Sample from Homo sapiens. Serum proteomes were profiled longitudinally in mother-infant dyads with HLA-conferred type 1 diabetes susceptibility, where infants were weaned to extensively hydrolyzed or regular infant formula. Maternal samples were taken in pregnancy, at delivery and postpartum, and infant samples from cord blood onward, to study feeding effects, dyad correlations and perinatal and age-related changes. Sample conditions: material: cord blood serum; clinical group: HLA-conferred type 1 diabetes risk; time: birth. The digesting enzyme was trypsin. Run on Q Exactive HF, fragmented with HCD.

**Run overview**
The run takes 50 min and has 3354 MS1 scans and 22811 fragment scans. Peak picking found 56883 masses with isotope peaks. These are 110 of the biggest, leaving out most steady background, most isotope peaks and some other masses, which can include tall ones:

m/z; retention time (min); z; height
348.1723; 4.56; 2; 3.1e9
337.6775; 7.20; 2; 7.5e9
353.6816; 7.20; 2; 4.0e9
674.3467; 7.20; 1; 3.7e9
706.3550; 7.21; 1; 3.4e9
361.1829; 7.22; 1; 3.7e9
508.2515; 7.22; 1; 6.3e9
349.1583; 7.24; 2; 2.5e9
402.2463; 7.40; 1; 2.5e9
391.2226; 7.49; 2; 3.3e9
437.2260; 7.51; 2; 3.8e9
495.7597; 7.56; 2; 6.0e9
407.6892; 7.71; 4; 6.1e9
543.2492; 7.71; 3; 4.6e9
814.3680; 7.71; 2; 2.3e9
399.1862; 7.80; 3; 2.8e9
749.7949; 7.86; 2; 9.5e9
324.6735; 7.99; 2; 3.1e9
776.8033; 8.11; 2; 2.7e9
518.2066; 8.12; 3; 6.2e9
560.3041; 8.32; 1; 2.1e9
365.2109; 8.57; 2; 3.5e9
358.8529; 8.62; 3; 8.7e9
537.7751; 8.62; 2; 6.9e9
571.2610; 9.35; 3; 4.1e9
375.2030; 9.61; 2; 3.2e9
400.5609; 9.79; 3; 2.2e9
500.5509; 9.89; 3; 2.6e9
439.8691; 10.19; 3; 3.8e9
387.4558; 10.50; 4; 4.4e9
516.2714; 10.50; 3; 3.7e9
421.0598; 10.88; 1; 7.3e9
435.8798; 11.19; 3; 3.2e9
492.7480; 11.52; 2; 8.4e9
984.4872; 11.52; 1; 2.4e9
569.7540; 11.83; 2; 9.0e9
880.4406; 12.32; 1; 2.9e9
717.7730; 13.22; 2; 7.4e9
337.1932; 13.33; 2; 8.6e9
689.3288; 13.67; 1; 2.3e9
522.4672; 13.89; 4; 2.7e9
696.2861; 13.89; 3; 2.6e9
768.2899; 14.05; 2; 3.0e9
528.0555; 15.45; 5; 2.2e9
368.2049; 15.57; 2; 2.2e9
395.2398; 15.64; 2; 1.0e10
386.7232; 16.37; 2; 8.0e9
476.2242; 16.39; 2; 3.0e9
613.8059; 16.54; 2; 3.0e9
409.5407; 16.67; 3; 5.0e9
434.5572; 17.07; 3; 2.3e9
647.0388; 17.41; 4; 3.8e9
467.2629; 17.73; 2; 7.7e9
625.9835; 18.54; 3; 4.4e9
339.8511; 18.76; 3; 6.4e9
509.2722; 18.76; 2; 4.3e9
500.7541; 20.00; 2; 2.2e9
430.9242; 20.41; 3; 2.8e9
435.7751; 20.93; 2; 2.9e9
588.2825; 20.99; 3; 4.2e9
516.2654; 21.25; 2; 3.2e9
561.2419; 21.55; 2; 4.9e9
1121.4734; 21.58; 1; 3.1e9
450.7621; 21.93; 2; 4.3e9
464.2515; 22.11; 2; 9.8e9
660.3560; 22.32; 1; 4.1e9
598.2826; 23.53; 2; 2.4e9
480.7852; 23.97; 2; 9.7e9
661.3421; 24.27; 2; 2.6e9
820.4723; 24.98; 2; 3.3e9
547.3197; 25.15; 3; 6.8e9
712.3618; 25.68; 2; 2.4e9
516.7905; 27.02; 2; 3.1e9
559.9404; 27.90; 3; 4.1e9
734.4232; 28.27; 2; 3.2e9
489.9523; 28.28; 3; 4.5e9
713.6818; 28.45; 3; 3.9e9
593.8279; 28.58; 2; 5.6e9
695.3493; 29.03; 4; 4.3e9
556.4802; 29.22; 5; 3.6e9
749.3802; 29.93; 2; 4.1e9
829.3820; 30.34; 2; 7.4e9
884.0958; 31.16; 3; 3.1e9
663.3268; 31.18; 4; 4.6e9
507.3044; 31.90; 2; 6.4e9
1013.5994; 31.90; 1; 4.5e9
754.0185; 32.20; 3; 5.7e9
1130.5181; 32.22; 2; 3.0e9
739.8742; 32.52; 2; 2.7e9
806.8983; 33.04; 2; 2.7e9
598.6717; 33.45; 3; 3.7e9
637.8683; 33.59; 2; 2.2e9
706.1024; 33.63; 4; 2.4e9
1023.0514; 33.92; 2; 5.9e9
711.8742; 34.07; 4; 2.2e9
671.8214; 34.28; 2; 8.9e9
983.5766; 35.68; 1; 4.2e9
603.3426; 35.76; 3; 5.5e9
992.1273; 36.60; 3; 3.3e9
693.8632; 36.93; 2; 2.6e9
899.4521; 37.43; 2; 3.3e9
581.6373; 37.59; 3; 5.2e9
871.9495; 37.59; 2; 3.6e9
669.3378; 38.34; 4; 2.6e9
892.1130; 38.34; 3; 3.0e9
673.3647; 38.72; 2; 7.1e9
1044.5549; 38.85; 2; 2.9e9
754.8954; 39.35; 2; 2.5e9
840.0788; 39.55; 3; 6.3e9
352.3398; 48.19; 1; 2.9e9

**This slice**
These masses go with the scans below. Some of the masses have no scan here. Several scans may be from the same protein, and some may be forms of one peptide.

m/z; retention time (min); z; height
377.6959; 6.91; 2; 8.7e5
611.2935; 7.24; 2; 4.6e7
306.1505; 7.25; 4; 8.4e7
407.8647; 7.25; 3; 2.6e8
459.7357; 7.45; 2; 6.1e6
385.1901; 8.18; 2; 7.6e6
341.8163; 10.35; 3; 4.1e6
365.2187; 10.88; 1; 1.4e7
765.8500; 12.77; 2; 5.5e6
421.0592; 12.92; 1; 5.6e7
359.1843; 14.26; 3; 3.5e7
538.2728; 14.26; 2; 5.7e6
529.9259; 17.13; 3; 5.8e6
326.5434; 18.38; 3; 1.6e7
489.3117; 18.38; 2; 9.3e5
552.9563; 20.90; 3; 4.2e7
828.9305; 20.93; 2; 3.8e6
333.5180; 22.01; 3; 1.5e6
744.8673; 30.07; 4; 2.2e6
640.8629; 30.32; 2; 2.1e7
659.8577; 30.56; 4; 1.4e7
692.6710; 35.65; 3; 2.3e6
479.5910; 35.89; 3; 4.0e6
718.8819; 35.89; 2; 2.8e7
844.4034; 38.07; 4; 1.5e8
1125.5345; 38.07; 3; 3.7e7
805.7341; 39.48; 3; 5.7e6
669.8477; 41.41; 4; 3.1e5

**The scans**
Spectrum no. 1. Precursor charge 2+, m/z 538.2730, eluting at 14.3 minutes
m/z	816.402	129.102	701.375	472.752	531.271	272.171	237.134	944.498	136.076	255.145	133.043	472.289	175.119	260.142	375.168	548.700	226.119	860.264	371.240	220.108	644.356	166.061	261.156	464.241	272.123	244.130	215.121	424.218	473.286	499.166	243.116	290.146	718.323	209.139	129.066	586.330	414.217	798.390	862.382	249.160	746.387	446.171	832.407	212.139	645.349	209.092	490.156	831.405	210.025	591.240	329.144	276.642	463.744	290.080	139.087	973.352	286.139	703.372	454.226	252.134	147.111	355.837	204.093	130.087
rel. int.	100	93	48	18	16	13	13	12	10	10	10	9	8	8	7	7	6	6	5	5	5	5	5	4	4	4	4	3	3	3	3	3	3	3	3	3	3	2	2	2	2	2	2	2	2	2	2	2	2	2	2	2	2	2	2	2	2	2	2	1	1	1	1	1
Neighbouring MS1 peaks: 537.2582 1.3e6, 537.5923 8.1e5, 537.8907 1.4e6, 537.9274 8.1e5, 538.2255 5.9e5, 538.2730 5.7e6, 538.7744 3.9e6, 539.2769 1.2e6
Peptide call: MKDGLC(cam)VPR - 0.99
Interpreted peaks: 816.402 [y7] | 701.375 [y6] | 472.752 [y8^2] | 531.271 [y4] | 272.171 [y2] | 944.498 [y8] | 255.145 [y2-NH3] | 133.043 [Imm-C(cam)] | 175.119 [y1] | 260.142 [b2] | 375.168 [b3] | 371.240 [y3] | 644.356 [y5] | 464.241 [y8-NH3^2] | 244.130 [internal-KD] | 243.116 [b2-NH3] | 798.390 [y7-H2O] | 446.171 [internal-DGLC(cam)] | 463.744 [y8-H2O^2] | 286.139 [internal-DGL]

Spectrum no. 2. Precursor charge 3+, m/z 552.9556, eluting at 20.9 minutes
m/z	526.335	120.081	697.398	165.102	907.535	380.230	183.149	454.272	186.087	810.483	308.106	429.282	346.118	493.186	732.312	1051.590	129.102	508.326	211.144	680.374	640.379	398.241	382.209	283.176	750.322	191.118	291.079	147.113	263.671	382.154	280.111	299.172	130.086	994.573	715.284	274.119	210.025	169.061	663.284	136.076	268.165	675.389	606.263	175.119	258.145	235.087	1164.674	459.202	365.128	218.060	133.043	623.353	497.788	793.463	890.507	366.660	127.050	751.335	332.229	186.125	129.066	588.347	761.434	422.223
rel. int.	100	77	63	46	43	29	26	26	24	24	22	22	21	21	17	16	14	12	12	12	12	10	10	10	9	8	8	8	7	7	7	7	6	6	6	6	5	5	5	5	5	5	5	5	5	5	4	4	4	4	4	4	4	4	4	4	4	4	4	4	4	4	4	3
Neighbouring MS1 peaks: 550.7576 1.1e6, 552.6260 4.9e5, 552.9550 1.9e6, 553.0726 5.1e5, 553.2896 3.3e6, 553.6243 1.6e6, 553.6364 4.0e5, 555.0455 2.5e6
Peptide call: FC(cam)GQLGSPLGNPPGKK - 0.99
Interpreted peaks: 526.335 [y5] | 120.081 [Imm-F] | 697.398 [y7] | 907.535 [y9] | 380.230 [internal-PPGK] | 183.149 [internal-PL-CO] | 454.272 [y9^2] | 186.087 [internal-GQ] | 810.483 [y8] | 308.106 [b2] | 429.282 [y4] | 346.118 [internal-C(cam)GQ] | 493.186 [b4] | 732.312 [b7-H2O] | 1051.590 [y11] | 129.102 [y1-H2O] | 211.144 [internal-PL] | 680.374 [y7-NH3] | 640.379 [y6] | 382.209 [internal-PLGN] | 283.176 [internal-PGK] | 750.322 [b7] | 147.113 [y1] | 263.671 [y5^2] | 280.111 [a2] | 299.172 [internal-GQL] | 130.086 [y1-NH3] | 994.573 [y10] | 268.165 [internal-PLG] | 258.145 [internal-LGS] | 1164.674 [y12] | 459.202 [internal-C(cam)GQL] | 365.128 [b3] | 218.060 [internal-C(cam)G] | 133.043 [Imm-C(cam)] | 623.353 [y6-NH3] | 497.788 [y10^2] | 793.463 [y8-NH3] | 890.507 [y9-NH3] | 332.229 [y3] | 186.125 [internal-GK]

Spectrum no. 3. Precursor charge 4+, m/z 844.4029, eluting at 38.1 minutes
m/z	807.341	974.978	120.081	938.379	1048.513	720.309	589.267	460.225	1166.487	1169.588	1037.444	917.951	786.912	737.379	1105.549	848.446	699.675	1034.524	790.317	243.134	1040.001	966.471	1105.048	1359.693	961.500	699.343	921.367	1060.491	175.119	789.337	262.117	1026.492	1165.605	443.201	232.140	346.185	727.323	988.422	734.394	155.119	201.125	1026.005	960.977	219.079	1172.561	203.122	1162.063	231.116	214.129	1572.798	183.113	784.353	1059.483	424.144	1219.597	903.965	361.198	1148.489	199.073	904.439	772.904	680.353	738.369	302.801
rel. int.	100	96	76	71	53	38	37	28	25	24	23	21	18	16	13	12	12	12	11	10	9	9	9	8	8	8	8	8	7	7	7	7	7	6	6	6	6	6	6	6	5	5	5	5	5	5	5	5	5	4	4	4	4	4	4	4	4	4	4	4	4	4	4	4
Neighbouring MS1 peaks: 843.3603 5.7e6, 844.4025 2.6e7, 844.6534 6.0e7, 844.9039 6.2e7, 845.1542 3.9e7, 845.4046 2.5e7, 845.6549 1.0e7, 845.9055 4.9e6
Peptide call: GRFPLYNLGFGHNVDFNFLEVMSMENNGR - 0.99
Interpreted peaks: 807.341 [y7] | 974.978 [b17^2] | 120.081 [Imm-F] | 938.379 [y8] | 1048.513 [b18^2] | 720.309 [y6] | 589.267 [y5] | 460.225 [y4] | 1166.487 [y10] | 1169.588 [b20^2] | 1037.444 [y9] | 917.951 [b16^2] | 786.912 [b14^2] | 737.379 [b13^2] | 1105.549 [b19^2 M+1] | 848.446 [b7] | 699.675 [b18^3 M+1] | 790.317 [y7-NH3] | 243.134 [internal-LE] | 1040.001 [b18-NH3^2] | 966.471 [b17-NH3^2] | 1105.048 [b19^2] | 1359.693 [b12] | 699.343 [b18^3] | 921.367 [y8-NH3] | 175.119 [y1] | 789.337 [y7-H2O] | 262.117 [internal-FN] | 1165.605 [b10] | 443.201 [y4-NH3] | 232.140 [y2] | 346.185 [y3] | 734.394 [b6] | 219.079 [internal-MS] | 203.122 [internal-VM-CO] | 231.116 [internal-VM] | 214.129 [b2] | 1572.798 [b14] | 361.198 [b3] | 1148.489 [y10-H2O] | 680.353 [b12^2]

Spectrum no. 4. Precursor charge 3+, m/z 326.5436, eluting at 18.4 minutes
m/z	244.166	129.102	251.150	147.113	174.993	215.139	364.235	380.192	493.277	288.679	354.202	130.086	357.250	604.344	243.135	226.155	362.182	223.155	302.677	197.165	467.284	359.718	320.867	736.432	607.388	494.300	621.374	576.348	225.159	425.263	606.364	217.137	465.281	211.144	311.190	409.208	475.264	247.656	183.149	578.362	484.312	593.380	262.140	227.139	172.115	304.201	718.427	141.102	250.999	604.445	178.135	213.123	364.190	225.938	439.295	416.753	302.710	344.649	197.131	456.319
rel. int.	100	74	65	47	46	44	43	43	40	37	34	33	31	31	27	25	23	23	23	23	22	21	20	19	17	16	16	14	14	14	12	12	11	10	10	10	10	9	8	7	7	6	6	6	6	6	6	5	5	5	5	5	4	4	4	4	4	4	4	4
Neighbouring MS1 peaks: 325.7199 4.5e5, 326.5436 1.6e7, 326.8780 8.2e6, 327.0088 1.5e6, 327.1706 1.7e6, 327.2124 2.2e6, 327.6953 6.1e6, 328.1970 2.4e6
Peptide call: KLELHLPK - 0.99
Interpreted peaks: 244.166 [y2] | 129.102 [y1-H2O] | 251.150 [internal-LH] | 147.113 [y1] | 215.139 [internal-LE-CO] | 364.235 [internal-LHL] | 380.192 [internal-ELH] | 493.277 [internal-LELH] | 354.202 [b3-NH3] | 130.086 [y1-NH3] | 357.250 [y3] | 604.344 [b5-NH3] | 243.135 [internal-LE] | 226.155 [y2-H2O] | 362.182 [internal-ELH-H2O] | 223.155 [internal-LH-CO] | 302.677 [b5-NH3^2] | 467.284 [b4-NH3] | 359.718 [y6-H2O^2] | 320.867 [precursor-NH3^3] | 736.432 [y6] | 607.388 [y5] | 621.374 [b5] | 225.159 [b2-NH3] | 425.263 [y7^2] | 211.144 [internal-LP] | 311.190 [b5^2] | 247.656 [y4^2] | 183.149 [internal-LP-CO] | 484.312 [b4] | 593.380 [a5] | 227.139 [y2-NH3] | 304.201 [y5^2] | 718.427 [y6-H2O] | 416.753 [y7-NH3^2] | 456.319 [a4]

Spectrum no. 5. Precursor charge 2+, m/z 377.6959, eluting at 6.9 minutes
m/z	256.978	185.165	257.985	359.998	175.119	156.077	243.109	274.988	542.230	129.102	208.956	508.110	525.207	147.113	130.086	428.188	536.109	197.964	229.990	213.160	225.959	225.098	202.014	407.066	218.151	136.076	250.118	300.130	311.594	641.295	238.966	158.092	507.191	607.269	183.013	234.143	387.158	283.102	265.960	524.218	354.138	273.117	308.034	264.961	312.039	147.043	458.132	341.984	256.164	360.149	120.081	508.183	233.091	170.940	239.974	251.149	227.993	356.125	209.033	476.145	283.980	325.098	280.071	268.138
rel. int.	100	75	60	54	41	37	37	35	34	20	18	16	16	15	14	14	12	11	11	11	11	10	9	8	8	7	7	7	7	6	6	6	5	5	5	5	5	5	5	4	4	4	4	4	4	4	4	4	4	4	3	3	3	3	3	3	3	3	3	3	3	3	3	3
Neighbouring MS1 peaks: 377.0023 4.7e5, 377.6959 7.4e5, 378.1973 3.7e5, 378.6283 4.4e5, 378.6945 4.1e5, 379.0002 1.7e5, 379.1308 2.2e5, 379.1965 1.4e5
Peptide call: LVNGQSH - 0.98
Interpreted peaks: 185.165 [a2] | 156.077 [y1] | 243.109 [y2] | 542.230 [y5] | 525.207 [y5-NH3] | 428.188 [y4] | 213.160 [b2] | 225.098 [y2-H2O] | 300.130 [internal-NGQ] | 641.295 [y6] | 524.218 [y5-H2O] | 354.138 [y3-NH3] | 273.117 [internal-GQS]

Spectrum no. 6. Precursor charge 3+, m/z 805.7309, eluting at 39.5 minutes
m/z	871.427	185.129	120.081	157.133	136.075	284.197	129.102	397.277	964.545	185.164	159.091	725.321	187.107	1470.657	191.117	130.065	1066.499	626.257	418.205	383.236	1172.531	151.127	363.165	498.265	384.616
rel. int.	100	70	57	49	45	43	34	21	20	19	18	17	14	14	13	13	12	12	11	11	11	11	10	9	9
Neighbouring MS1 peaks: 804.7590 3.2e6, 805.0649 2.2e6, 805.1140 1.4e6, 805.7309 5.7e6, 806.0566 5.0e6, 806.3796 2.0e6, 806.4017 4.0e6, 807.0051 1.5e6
Peptide call: no reliable match

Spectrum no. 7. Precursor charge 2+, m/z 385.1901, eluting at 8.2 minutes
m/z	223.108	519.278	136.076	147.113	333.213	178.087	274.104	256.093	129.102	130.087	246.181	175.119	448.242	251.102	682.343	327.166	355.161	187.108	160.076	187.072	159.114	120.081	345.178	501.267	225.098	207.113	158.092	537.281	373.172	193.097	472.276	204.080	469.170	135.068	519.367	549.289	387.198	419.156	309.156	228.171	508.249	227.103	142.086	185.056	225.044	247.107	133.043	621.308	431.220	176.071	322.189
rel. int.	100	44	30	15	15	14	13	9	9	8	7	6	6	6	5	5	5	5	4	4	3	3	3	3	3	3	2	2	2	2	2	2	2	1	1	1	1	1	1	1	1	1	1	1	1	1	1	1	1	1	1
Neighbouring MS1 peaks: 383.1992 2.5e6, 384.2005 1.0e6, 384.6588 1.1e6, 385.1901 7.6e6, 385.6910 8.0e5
Peptide call: SYADSVK - 0.99
Interpreted peaks: 223.108 [a2] | 519.278 [y5] | 136.076 [Imm-Y] | 147.113 [y1] | 333.213 [y3] | 274.104 [internal-ADS] | 256.093 [internal-ADS-H2O] | 129.102 [y1-H2O] | 130.087 [y1-NH3] | 246.181 [y2] | 448.242 [y4] | 251.102 [b2] | 682.343 [y6] | 187.108 [internal-SV] | 187.072 [internal-AD] | 159.114 [internal-SV-CO] | 501.267 [y5-H2O] | 373.172 [internal-ADSV] | 419.156 [b4-H2O] | 228.171 [y2-H2O]

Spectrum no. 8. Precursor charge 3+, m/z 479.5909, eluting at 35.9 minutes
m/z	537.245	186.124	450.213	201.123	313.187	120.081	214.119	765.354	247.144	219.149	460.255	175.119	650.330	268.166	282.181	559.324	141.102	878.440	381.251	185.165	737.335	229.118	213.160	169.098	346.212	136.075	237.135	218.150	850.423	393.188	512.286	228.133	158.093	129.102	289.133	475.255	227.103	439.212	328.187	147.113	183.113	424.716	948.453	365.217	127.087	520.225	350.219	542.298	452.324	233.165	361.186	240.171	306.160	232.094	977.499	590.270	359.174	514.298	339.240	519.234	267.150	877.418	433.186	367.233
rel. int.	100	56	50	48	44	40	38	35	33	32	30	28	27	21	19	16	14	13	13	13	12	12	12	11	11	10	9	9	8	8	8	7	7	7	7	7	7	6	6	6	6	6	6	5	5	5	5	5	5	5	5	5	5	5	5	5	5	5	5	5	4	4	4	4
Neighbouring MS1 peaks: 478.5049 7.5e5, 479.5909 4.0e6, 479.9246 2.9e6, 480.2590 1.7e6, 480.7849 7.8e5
Peptide call: NVVFVIDISGSMR - 0.99
Interpreted peaks: 537.245 [y5] | 186.124 [a2] | 450.213 [y4] | 201.123 [internal-IS] | 313.187 [b3] | 120.081 [Imm-F] | 214.119 [b2] | 765.354 [y7] | 247.144 [internal-VF] | 219.149 [internal-VF-CO] | 460.255 [b4] | 175.119 [y1] | 650.330 [y6] | 559.324 [b5] | 878.440 [y8] | 185.165 [internal-VI-CO] | 229.118 [internal-ID] | 213.160 [internal-VI] | 346.212 [internal-VVF] | 393.188 [y3] | 158.093 [y1-NH3] | 289.133 [y2-NH3] | 475.255 [internal-FVID] | 328.187 [internal-VID] | 183.113 [internal-IS-H2O] | 542.298 [b5-NH3] | 306.160 [y2] | 232.094 [internal-SGS] | 977.499 [y9] | 519.234 [y5-H2O] | 433.186 [y4-NH3]

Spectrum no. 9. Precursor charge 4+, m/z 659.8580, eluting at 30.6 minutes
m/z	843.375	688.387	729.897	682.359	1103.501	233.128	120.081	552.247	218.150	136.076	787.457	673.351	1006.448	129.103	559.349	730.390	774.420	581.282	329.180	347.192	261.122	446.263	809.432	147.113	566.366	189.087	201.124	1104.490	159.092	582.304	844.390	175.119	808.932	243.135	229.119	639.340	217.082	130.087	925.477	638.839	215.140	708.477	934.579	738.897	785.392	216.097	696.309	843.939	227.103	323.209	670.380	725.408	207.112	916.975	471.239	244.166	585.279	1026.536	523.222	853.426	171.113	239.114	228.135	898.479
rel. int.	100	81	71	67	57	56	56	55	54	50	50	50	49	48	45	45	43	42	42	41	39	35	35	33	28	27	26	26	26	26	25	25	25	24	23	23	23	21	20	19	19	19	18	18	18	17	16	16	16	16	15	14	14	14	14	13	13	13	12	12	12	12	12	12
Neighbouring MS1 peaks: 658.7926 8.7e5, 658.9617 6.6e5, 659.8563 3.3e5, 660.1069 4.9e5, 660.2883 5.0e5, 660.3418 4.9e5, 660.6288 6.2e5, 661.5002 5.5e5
Peptide call: YGLHNIQISHLSIASSQVELVEAK - 0.99
Interpreted peaks: 688.387 [y6] | 729.897 [b13-H2O^2] | 682.359 [b12^2] | 218.150 [y2] | 136.076 [Imm-Y] | 787.457 [y7] | 673.351 [b12-H2O^2] | 129.103 [y1-H2O] | 559.349 [y5] | 730.390 [b13-NH3^2] | 774.420 [b14^2] | 329.180 [y3-H2O] | 347.192 [y3] | 446.263 [y4] | 809.432 [b15-NH3^2] | 147.113 [y1] | 201.124 [y2-NH3] | 582.304 [b10^2] | 808.932 [b15-H2O^2] | 243.135 [internal-EL] | 229.119 [internal-VE] | 639.340 [b11^2 M+1] | 130.087 [y1-NH3] | 925.477 [b17^2] | 638.839 [b11^2] | 215.140 [internal-EL-CO] | 738.897 [b13^2] | 216.097 [internal-SQ] | 670.380 [y6-H2O] | 916.975 [b17-NH3^2] | 471.239 [b4] | 585.279 [b5] | 1026.536 [b9] | 171.113 [internal-GL] | 228.135 [internal-NI] | 898.479 [y8-NH3]

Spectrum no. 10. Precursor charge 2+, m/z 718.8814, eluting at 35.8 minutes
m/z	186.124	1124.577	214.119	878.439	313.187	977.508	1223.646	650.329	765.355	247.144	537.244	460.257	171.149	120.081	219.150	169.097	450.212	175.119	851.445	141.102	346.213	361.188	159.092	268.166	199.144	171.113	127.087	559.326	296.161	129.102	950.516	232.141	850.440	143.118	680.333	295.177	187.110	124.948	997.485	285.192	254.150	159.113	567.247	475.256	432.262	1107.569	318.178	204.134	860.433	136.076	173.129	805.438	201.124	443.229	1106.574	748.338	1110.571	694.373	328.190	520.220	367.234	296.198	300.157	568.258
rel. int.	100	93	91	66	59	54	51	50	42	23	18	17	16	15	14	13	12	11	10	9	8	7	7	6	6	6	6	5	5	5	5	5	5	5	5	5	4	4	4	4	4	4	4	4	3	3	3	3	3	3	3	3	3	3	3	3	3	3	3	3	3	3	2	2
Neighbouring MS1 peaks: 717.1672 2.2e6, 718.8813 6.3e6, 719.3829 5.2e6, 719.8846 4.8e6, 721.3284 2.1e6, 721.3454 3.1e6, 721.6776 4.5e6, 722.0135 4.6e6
The same neutral mass as scan 8, in a different charge state and at about the same time. The peaks in common include scan 8's b5, y1, y4, y5, y6, y7, y8 and y9.
Peptide call: NVVFVIDISGSMR - 0.99
Interpreted peaks: 186.124 [a2] | 1124.577 [y10] | 214.119 [b2] | 878.439 [y8] | 313.187 [b3] | 977.508 [y9] | 1223.646 [y11] | 650.329 [y6] | 765.355 [y7] | 247.144 [internal-VF] | 537.244 [y5] | 460.257 [b4] | 171.149 [internal-VV-CO] | 120.081 [Imm-F] | 219.150 [internal-VF-CO] | 450.212 [y4] | 175.119 [y1] | 346.213 [internal-VVF] | 199.144 [internal-VV] | 559.326 [b5] | 296.161 [b3-NH3] | 295.177 [b3-H2O] | 285.192 [a3] | 475.256 [internal-FVID] | 432.262 [a4] | 1107.569 [y10-H2O M+1] | 860.433 [y8-H2O] | 173.129 [internal-IS-CO] | 201.124 [internal-IS] | 443.229 [b4-NH3] | 1106.574 [y10-H2O] | 328.190 [internal-VID] | 520.220 [y5-NH3]

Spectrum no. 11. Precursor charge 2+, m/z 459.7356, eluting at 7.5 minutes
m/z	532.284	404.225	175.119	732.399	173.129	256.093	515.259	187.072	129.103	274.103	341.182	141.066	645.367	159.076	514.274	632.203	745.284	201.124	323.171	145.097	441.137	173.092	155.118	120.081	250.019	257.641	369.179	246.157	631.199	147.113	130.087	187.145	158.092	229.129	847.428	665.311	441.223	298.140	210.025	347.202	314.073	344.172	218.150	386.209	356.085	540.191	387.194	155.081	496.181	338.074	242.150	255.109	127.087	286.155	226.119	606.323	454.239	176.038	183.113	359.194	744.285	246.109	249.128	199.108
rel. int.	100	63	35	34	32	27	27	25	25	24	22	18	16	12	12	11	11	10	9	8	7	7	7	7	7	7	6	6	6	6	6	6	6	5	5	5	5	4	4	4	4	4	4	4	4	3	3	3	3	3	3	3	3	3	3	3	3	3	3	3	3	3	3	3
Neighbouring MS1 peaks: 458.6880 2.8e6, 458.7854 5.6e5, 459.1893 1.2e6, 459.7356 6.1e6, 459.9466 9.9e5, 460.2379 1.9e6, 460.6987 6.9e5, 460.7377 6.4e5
Peptide call: ADSIQGTAR - 0.99
Interpreted peaks: 532.284 [y5] | 404.225 [y4] | 175.119 [y1] | 732.399 [y7] | 173.129 [internal-SI-CO] | 256.093 [b3-H2O] | 515.259 [y5-NH3] | 187.072 [b2] | 274.103 [b3] | 645.367 [y6] | 159.076 [a2] | 514.274 [y5-H2O] | 201.124 [internal-SI] | 145.097 [internal-TA-CO] | 173.092 [internal-TA] | 257.641 [y5-H2O^2] | 369.179 [b4-H2O] | 246.157 [y2] | 158.092 [y1-NH3] | 229.129 [y2-NH3] | 847.428 [y8] | 347.202 [y3] | 155.081 [internal-TA-H2O] | 242.150 [internal-IQ] | 183.113 [internal-SI-H2O] | 246.109 [a3]

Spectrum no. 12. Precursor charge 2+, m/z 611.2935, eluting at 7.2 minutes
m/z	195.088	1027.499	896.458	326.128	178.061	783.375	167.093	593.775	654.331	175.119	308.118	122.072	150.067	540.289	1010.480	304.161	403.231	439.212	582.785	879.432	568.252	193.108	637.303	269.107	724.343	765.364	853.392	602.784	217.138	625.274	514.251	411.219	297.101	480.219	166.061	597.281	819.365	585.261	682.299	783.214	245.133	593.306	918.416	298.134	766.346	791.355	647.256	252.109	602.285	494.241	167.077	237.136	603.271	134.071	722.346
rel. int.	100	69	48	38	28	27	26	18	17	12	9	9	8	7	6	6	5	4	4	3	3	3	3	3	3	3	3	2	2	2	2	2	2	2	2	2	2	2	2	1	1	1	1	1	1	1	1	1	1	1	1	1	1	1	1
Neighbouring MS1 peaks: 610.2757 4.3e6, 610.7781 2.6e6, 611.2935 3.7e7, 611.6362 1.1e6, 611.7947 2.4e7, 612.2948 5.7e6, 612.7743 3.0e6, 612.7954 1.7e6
Peptide call: GHMLENHVER - 0.99
Interpreted peaks: 195.088 [b2] | 1027.499 [y8] | 896.458 [y7] | 326.128 [b3] | 783.375 [y6] | 167.093 [a2] | 654.331 [y5] | 175.119 [y1] | 308.118 [b3-H2O] | 540.289 [y4] | 1010.480 [y8-NH3] | 304.161 [y2] | 403.231 [y3] | 439.212 [b4] | 582.785 [y9^2] | 879.432 [y7-NH3] | 568.252 [b5] | 637.303 [y5-NH3] | 269.107 [internal-HM] | 765.364 [y6-H2O] | 602.784 [precursor-NH3^2] | 217.138 [internal-ML-CO] | 514.251 [y8^2] | 411.219 [a4] | 480.219 [internal-ENHV] | 682.299 [b6] | 245.133 [internal-ML] | 298.134 [a3] | 766.346 [y6-NH3] | 252.109 [internal-NH] | 602.285 [precursor-H2O^2] | 237.136 [internal-HV]

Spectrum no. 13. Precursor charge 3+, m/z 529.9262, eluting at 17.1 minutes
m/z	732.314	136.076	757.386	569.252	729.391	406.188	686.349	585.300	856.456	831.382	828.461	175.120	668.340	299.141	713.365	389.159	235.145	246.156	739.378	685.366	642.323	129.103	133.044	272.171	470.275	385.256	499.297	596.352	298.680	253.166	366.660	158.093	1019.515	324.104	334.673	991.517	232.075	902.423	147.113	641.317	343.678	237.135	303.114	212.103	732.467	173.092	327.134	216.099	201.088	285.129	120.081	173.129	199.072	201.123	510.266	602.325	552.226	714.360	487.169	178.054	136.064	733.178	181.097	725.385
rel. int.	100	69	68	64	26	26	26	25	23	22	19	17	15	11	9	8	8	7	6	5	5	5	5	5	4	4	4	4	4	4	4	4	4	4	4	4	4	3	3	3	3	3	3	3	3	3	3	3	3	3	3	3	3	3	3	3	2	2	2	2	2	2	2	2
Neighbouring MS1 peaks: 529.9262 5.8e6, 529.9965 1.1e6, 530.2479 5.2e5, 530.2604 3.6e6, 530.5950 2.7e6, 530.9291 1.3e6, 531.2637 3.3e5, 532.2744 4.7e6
Peptide call: not identified

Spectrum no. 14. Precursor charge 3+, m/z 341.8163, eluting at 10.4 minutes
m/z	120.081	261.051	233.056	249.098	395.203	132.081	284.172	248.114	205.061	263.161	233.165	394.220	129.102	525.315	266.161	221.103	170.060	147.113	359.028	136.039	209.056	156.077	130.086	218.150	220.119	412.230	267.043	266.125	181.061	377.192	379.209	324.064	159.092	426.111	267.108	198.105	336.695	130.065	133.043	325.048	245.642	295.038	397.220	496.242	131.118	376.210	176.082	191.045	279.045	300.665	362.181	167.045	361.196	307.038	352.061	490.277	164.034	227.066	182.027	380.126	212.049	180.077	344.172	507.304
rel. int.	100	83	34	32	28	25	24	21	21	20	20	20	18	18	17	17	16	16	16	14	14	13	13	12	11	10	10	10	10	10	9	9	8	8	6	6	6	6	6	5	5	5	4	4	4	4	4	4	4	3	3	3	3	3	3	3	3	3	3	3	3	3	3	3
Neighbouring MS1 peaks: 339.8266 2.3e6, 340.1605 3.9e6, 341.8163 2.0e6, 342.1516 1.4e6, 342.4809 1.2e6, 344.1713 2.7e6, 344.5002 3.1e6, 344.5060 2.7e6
Peptide call: none found

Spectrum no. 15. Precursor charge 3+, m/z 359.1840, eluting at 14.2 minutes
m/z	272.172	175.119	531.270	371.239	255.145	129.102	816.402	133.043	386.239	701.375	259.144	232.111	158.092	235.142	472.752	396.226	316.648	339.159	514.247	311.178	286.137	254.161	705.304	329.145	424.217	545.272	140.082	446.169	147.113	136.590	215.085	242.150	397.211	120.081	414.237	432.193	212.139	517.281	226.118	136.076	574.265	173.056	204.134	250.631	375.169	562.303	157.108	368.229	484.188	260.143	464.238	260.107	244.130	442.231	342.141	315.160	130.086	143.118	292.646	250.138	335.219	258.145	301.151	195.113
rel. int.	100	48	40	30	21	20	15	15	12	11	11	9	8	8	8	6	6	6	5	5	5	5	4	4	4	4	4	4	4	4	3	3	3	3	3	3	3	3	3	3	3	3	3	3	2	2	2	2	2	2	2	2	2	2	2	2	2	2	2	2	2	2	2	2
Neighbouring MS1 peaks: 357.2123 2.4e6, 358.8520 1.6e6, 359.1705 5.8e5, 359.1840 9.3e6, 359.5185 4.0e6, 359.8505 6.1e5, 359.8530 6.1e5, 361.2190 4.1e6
The same neutral mass as scan 1, at another charge and at about the same time. Shared peaks include that scan's b3, y1, y2, y3, y4, y6, y7 and y8^2.
Peptide call: MKDGLC(cam)VPR - 0.99
Interpreted peaks: 272.172 [y2] | 175.119 [y1] | 531.270 [y4] | 371.239 [y3] | 255.145 [y2-NH3] | 816.402 [y7] | 133.043 [Imm-C(cam)] | 701.375 [y6] | 232.111 [internal-C(cam)V-CO] | 158.092 [y1-NH3] | 472.752 [y8^2] | 514.247 [y4-NH3] | 286.137 [internal-DGL] | 254.161 [y2-H2O] | 705.304 [b6] | 545.272 [b5] | 446.169 [internal-DGLC(cam)] | 136.590 [y2^2] | 414.237 [internal-KDGL] | 432.193 [b4] | 517.281 [a5] | 173.056 [internal-DG] | 375.169 [b3] | 157.108 [y1-H2O] | 260.143 [b2] | 464.238 [y8-NH3^2] | 260.107 [internal-C(cam)V] | 244.130 [internal-KD] | 301.151 [internal-KDG]

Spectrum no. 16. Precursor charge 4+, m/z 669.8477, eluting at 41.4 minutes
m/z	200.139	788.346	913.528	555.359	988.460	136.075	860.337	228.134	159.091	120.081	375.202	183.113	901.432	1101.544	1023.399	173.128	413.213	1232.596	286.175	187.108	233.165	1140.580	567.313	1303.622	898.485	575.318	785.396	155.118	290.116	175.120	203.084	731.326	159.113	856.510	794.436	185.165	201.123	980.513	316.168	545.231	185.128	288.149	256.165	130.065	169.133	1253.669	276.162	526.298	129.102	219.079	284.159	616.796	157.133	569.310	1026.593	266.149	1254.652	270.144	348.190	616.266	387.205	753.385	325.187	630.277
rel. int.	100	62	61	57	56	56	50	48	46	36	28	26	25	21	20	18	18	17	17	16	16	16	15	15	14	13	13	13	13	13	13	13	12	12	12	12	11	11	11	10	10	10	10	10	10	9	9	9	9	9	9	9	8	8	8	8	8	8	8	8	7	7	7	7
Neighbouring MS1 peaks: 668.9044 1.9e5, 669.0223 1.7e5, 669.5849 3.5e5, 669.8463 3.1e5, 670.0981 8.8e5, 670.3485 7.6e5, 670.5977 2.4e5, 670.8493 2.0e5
Peptide call: NIFISPVSISMALAMLSLGTC(cam)GHTR - 0.99
Interpreted peaks: 200.139 [a2] | 788.346 [y7] | 988.460 [y9] | 228.134 [b2] | 120.081 [Imm-F] | 375.202 [b3] | 901.432 [y8] | 1101.544 [y10] | 1232.596 [y11] | 1303.622 [y12] | 575.318 [b5] | 290.116 [internal-SMA] | 175.120 [y1] | 731.326 [y6] | 316.168 [internal-MAL] | 256.165 [internal-ALA] | 284.159 [internal-SPV] | 616.796 [y11^2] | 266.149 [internal-SPV-H2O] | 348.190 [internal-FIS] | 387.205 [internal-MALA] | 630.277 [y5]

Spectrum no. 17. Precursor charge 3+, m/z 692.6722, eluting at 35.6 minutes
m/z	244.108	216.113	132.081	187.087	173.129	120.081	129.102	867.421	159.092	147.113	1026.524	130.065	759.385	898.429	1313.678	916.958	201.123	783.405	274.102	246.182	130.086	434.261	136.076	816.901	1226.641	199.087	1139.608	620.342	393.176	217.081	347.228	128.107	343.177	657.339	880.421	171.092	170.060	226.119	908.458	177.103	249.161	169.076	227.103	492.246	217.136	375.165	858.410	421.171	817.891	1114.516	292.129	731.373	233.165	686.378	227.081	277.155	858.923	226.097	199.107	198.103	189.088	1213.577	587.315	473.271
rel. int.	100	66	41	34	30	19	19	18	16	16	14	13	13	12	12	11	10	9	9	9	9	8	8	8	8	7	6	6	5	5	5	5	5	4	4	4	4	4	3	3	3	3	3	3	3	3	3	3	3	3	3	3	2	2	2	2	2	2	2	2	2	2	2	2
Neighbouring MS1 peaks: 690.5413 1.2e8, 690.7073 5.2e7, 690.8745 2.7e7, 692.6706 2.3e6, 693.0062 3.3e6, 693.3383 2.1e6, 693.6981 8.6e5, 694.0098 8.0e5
Peptide call: GWVTDGFSSLKDYWSTVK - 0.98
Interpreted peaks: 244.108 [b2] | 216.113 [a2] | 173.129 [internal-VT-CO] | 120.081 [Imm-F] | 129.102 [y1-H2O] | 867.421 [y15^2] | 159.092 [Imm-W] | 147.113 [y1] | 1026.524 [y8] | 759.385 [y13^2] | 898.429 [y7] | 1313.678 [y11] | 916.958 [y16^2] | 201.123 [internal-VT] | 783.405 [y6] | 274.102 [internal-TDG] | 246.182 [y2] | 130.086 [y1-NH3] | 434.261 [y4] | 136.076 [Imm-Y] | 816.901 [y14^2] | 1226.641 [y10] | 1139.608 [y9] | 620.342 [y5] | 217.081 [internal-TD] | 347.228 [y3] | 343.177 [b3] | 657.339 [y11^2] | 880.421 [y7-H2O] | 375.165 [internal-WST] | 858.410 [y15-H2O^2] | 421.171 [internal-TDGF] | 292.129 [internal-GFS] | 226.097 [b2-H2O] | 189.088 [internal-ST]

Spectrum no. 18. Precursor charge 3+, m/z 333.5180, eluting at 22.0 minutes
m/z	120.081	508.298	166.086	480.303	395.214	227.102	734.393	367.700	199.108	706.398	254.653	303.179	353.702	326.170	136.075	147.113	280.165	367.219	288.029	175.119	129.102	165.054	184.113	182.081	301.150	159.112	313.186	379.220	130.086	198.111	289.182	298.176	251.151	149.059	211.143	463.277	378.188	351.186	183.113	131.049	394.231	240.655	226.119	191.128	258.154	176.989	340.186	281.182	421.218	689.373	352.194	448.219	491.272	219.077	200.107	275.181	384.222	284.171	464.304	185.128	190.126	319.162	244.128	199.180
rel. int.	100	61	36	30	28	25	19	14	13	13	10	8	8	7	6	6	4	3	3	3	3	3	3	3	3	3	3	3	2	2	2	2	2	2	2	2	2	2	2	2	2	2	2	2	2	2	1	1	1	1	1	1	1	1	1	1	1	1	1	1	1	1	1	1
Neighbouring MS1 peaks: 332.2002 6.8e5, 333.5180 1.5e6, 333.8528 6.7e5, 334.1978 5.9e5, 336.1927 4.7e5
Peptide call: RTHLPEVF - 0.98
Interpreted peaks: 120.081 [Imm-F] | 508.298 [b4] | 166.086 [y1] | 480.303 [a4] | 395.214 [b3] | 227.102 [internal-PE] | 734.393 [b6] | 367.700 [b6^2] | 199.108 [internal-PE-CO] | 706.398 [a6] | 254.653 [b4^2] | 303.179 [b5^2] | 326.170 [internal-PEV] | 367.219 [a3] | 198.111 [b3^2] | 251.151 [internal-HL] | 211.143 [internal-LP] | 378.188 [b3-NH3] | 258.154 [b2] | 340.186 [internal-LPE] | 491.272 [b4-NH3]

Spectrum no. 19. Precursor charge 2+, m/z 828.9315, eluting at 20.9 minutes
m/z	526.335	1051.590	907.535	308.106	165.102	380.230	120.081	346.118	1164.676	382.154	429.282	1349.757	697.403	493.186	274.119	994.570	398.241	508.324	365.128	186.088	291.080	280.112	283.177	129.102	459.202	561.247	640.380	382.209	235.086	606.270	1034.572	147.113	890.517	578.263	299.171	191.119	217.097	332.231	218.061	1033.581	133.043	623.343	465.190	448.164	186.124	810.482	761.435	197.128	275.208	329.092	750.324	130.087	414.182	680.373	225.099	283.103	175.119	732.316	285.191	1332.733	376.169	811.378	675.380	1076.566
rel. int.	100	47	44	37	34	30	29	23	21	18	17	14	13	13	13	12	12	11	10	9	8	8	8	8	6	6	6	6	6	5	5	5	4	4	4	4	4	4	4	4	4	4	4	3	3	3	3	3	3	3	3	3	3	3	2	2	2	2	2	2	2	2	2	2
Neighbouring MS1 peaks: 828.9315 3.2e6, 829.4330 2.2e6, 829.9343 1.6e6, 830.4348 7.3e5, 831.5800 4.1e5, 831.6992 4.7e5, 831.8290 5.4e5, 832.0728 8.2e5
The same neutral mass as scan 2, in a different charge state and at about the same time. The peaks in common include that scan's y5, y6, y7, y8, y9, y10, y11 and y12.
Peptide call: FC(cam)GQLGSPLGNPPGKK - 0.99
Interpreted peaks: 526.335 [y5] | 1051.590 [y11] | 907.535 [y9] | 308.106 [b2] | 380.230 [internal-PPGK] | 120.081 [Imm-F] | 346.118 [internal-C(cam)GQ] | 1164.676 [y12] | 429.282 [y4] | 1349.757 [y14] | 697.403 [y7] | 493.186 [b4] | 994.570 [y10] | 365.128 [b3] | 186.088 [internal-GQ] | 280.112 [a2] | 283.177 [internal-PGK] | 129.102 [y1-H2O] | 459.202 [internal-C(cam)GQL] | 640.380 [y6] | 382.209 [internal-PLGN] | 606.270 [b5] | 1034.572 [y11-NH3] | 147.113 [y1] | 890.517 [y9-NH3] | 299.171 [internal-GQL] | 332.231 [y3] | 218.061 [internal-C(cam)G] | 1033.581 [y11-H2O] | 133.043 [Imm-C(cam)] | 465.190 [a4] | 186.124 [internal-GK] | 810.482 [y8] | 275.208 [y2] | 750.324 [b7] | 130.087 [y1-NH3] | 680.373 [y7-NH3] | 732.316 [b7-H2O] | 1332.733 [y14-NH3] | 675.380 [y14^2]

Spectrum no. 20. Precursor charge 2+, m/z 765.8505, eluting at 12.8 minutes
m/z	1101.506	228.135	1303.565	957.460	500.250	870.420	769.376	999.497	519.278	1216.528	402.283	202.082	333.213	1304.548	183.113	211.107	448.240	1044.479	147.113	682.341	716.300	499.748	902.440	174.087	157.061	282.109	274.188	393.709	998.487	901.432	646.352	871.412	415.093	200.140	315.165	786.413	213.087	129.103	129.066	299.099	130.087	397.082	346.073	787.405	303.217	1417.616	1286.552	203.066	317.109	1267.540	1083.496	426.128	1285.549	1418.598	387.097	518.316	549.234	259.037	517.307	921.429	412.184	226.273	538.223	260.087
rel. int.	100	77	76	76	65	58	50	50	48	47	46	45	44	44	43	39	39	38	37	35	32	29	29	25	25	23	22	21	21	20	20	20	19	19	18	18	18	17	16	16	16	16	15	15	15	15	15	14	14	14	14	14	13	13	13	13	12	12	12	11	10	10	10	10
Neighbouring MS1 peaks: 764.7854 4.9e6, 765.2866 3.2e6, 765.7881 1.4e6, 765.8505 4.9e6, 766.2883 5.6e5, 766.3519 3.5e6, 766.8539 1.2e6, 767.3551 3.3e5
Compared with scan 7, the neutral mass is about 761.32 Da heavier. The peaks in common include that scan's y1, y3, y4, y5 and y6.
Peptide call: INSDGSSTSYADSVK - 0.99
Interpreted peaks: 1101.506 [y11] | 228.135 [b2] | 1303.565 [y13] | 957.460 [y9] | 870.420 [y8] | 769.376 [y7] | 519.278 [y5] | 1216.528 [y12] | 202.082 [internal-NS] | 333.213 [y3] | 211.107 [b2-NH3] | 448.240 [y4] | 1044.479 [y10] | 147.113 [y1] | 682.341 [y6] | 174.087 [internal-NS-CO] | 200.140 [a2] | 315.165 [b3] | 129.103 [y1-H2O] | 299.099 [internal-NSD-H2O] | 130.087 [y1-NH3] | 1417.616 [y14] | 1286.552 [y13-H2O M+1] | 203.066 [internal-SD] | 317.109 [internal-NSD] | 1083.496 [y11-H2O] | 1285.549 [y13-H2O] | 412.184 [b4-H2O] | 260.087 [internal-SDG]

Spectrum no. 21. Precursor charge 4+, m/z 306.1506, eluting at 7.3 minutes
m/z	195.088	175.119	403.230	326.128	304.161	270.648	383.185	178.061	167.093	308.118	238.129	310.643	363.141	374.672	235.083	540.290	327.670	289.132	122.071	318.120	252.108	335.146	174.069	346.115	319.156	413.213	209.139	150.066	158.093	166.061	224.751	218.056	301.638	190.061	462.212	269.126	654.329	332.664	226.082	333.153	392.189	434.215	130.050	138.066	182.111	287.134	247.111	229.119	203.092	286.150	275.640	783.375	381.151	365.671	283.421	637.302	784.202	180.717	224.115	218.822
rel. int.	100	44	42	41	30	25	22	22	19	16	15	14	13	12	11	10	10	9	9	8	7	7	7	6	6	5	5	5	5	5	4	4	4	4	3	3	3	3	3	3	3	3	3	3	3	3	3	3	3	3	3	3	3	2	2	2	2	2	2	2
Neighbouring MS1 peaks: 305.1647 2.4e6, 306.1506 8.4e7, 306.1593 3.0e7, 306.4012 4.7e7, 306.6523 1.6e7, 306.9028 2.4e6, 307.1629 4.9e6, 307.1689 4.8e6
Same neutral mass as scan 12, in a different charge state and at about the same time. Shared peaks include scan 12's b2, b3, y1, y2, y3, y4, y5 and y6.
Peptide call: GHMLENHVER - 0.99
Interpreted peaks: 195.088 [b2] | 175.119 [y1] | 403.230 [y3] | 326.128 [b3] | 304.161 [y2] | 270.648 [y4^2] | 383.185 [y6-H2O^2] | 167.093 [a2] | 308.118 [b3-H2O] | 363.141 [internal-ENH-H2O] | 540.290 [y4] | 327.670 [y5^2] | 252.108 [internal-NH] | 319.156 [y5-NH3^2] | 158.093 [y1-NH3] | 654.329 [y5] | 392.189 [y6^2] | 287.134 [y2-NH3] | 229.119 [internal-VE] | 286.150 [y2-H2O] | 783.375 [y6] | 381.151 [internal-ENH] | 637.302 [y5-NH3] | 224.115 [internal-NH-CO]

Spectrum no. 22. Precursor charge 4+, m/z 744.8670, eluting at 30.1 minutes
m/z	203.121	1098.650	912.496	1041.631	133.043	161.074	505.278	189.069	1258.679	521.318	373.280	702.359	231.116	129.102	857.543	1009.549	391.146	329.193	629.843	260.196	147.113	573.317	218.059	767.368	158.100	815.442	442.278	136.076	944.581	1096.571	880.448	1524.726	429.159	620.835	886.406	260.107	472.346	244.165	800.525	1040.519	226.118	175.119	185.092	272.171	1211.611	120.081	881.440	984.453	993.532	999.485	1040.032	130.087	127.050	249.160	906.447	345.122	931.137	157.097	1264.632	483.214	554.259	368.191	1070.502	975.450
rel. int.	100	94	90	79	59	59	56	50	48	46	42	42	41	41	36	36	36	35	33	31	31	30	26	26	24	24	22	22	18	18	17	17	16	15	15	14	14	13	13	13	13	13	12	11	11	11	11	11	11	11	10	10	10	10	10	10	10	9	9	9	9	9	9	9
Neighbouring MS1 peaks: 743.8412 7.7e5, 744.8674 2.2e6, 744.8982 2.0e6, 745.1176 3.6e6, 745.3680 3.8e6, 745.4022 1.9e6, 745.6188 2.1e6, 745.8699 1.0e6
Peptide call: GMAD(-h2o)QDGLKPTIDKPSEDSPPLEMLGPR - 0.25 / GMADQD(-h2o)GLKPTIDKPSEDSPPLEMLGPR - 0.25 / GMADQDGLKPTID(-h2o)KPSEDSPPLEMLGPR - 0.15 / GMADQDGLKPT(-h2o)IDKPSEDSPPLEMLGPR - 0.10
Interpreted peaks, assuming the first: 912.496 [y8] | 161.074 [a2] | 505.278 [y9^2] | 189.069 [b2] | 702.359 [y6] | 1009.549 [y9] | 329.193 [y3] | 573.317 [y5] | 815.442 [y7] | 442.278 [y4] | 1096.571 [y10] | 1524.726 [y14] | 429.159 [internal-PSED] | 260.107 [b3] | 175.119 [y1] | 272.171 [y2] | 1211.611 [y11] | 984.453 [b19^2] | 1040.032 [y19^2] | 906.447 [y25^3] | 975.450 [b19-H2O^2]

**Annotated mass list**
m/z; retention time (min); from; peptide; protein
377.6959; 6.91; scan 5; LVNGQSH; C4B (or a close relative)
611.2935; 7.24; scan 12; GHMLENHVER; ITIH1
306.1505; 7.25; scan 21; GHMLENHVER; ITIH1
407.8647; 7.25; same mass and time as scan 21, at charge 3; GHMLENHVER; ITIH1
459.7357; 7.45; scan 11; ADSIQGTAR; TNXB (or a close relative)
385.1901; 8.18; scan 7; SYADSVK; IGHV3-74
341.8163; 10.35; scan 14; unassigned; -
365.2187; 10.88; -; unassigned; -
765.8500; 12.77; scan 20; INSDGSSTSYADSVK; IGHV3-74
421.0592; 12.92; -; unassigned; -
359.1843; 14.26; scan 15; MKDGLC(cam)VPR; APOM
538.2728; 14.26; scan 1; MKDGLC(cam)VPR; APOM
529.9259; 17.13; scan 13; unassigned; -
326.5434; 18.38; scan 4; KLELHLPK; SERPINA4
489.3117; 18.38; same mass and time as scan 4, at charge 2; KLELHLPK; SERPINA4
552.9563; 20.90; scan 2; FC(cam)GQLGSPLGNPPGKK; C1R
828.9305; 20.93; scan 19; FC(cam)GQLGSPLGNPPGKK; C1R
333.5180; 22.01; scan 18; RTHLPEVF; GC
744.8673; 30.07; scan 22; GMAD(-h2o)QDGLKPTIDKPSEDSPPLEMLGPR (only a guess); ITIH1, if the peptide is right
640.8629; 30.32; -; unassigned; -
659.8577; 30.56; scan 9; YGLHNIQISHLSIASSQVELVEAK; CETP
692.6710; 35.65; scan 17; GWVTDGFSSLKDYWSTVK; APOC3
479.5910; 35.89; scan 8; NVVFVIDISGSMR; ITIH1
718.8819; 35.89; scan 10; NVVFVIDISGSMR; ITIH1
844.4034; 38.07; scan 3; GRFPLYNLGFGHNVDFNFLEVMSMENNGR; ITIH1
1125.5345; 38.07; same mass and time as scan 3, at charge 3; GRFPLYNLGFGHNVDFNFLEVMSMENNGR; ITIH1
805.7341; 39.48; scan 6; unassigned; -
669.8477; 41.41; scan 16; NIFISPVSISMALAMLSLGTC(cam)GHTR; SERPINA6

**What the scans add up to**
- Scans 3, 8, 10, 12 and 21: 3 peptides of Inter-alpha-trypsin inhibitor heavy chain H1 (ITIH1, P19827). These scans cover residues 292-304, 426-454 and 555-564 of its 911 residues. Scan 22 may belong here too.
- Scans 7 and 20: 2 peptides of Immunoglobulin heavy variable 3-74 (IGHV3-74, A0A0B4J1X5). These scans cover residues 70-84 of its 117 residues.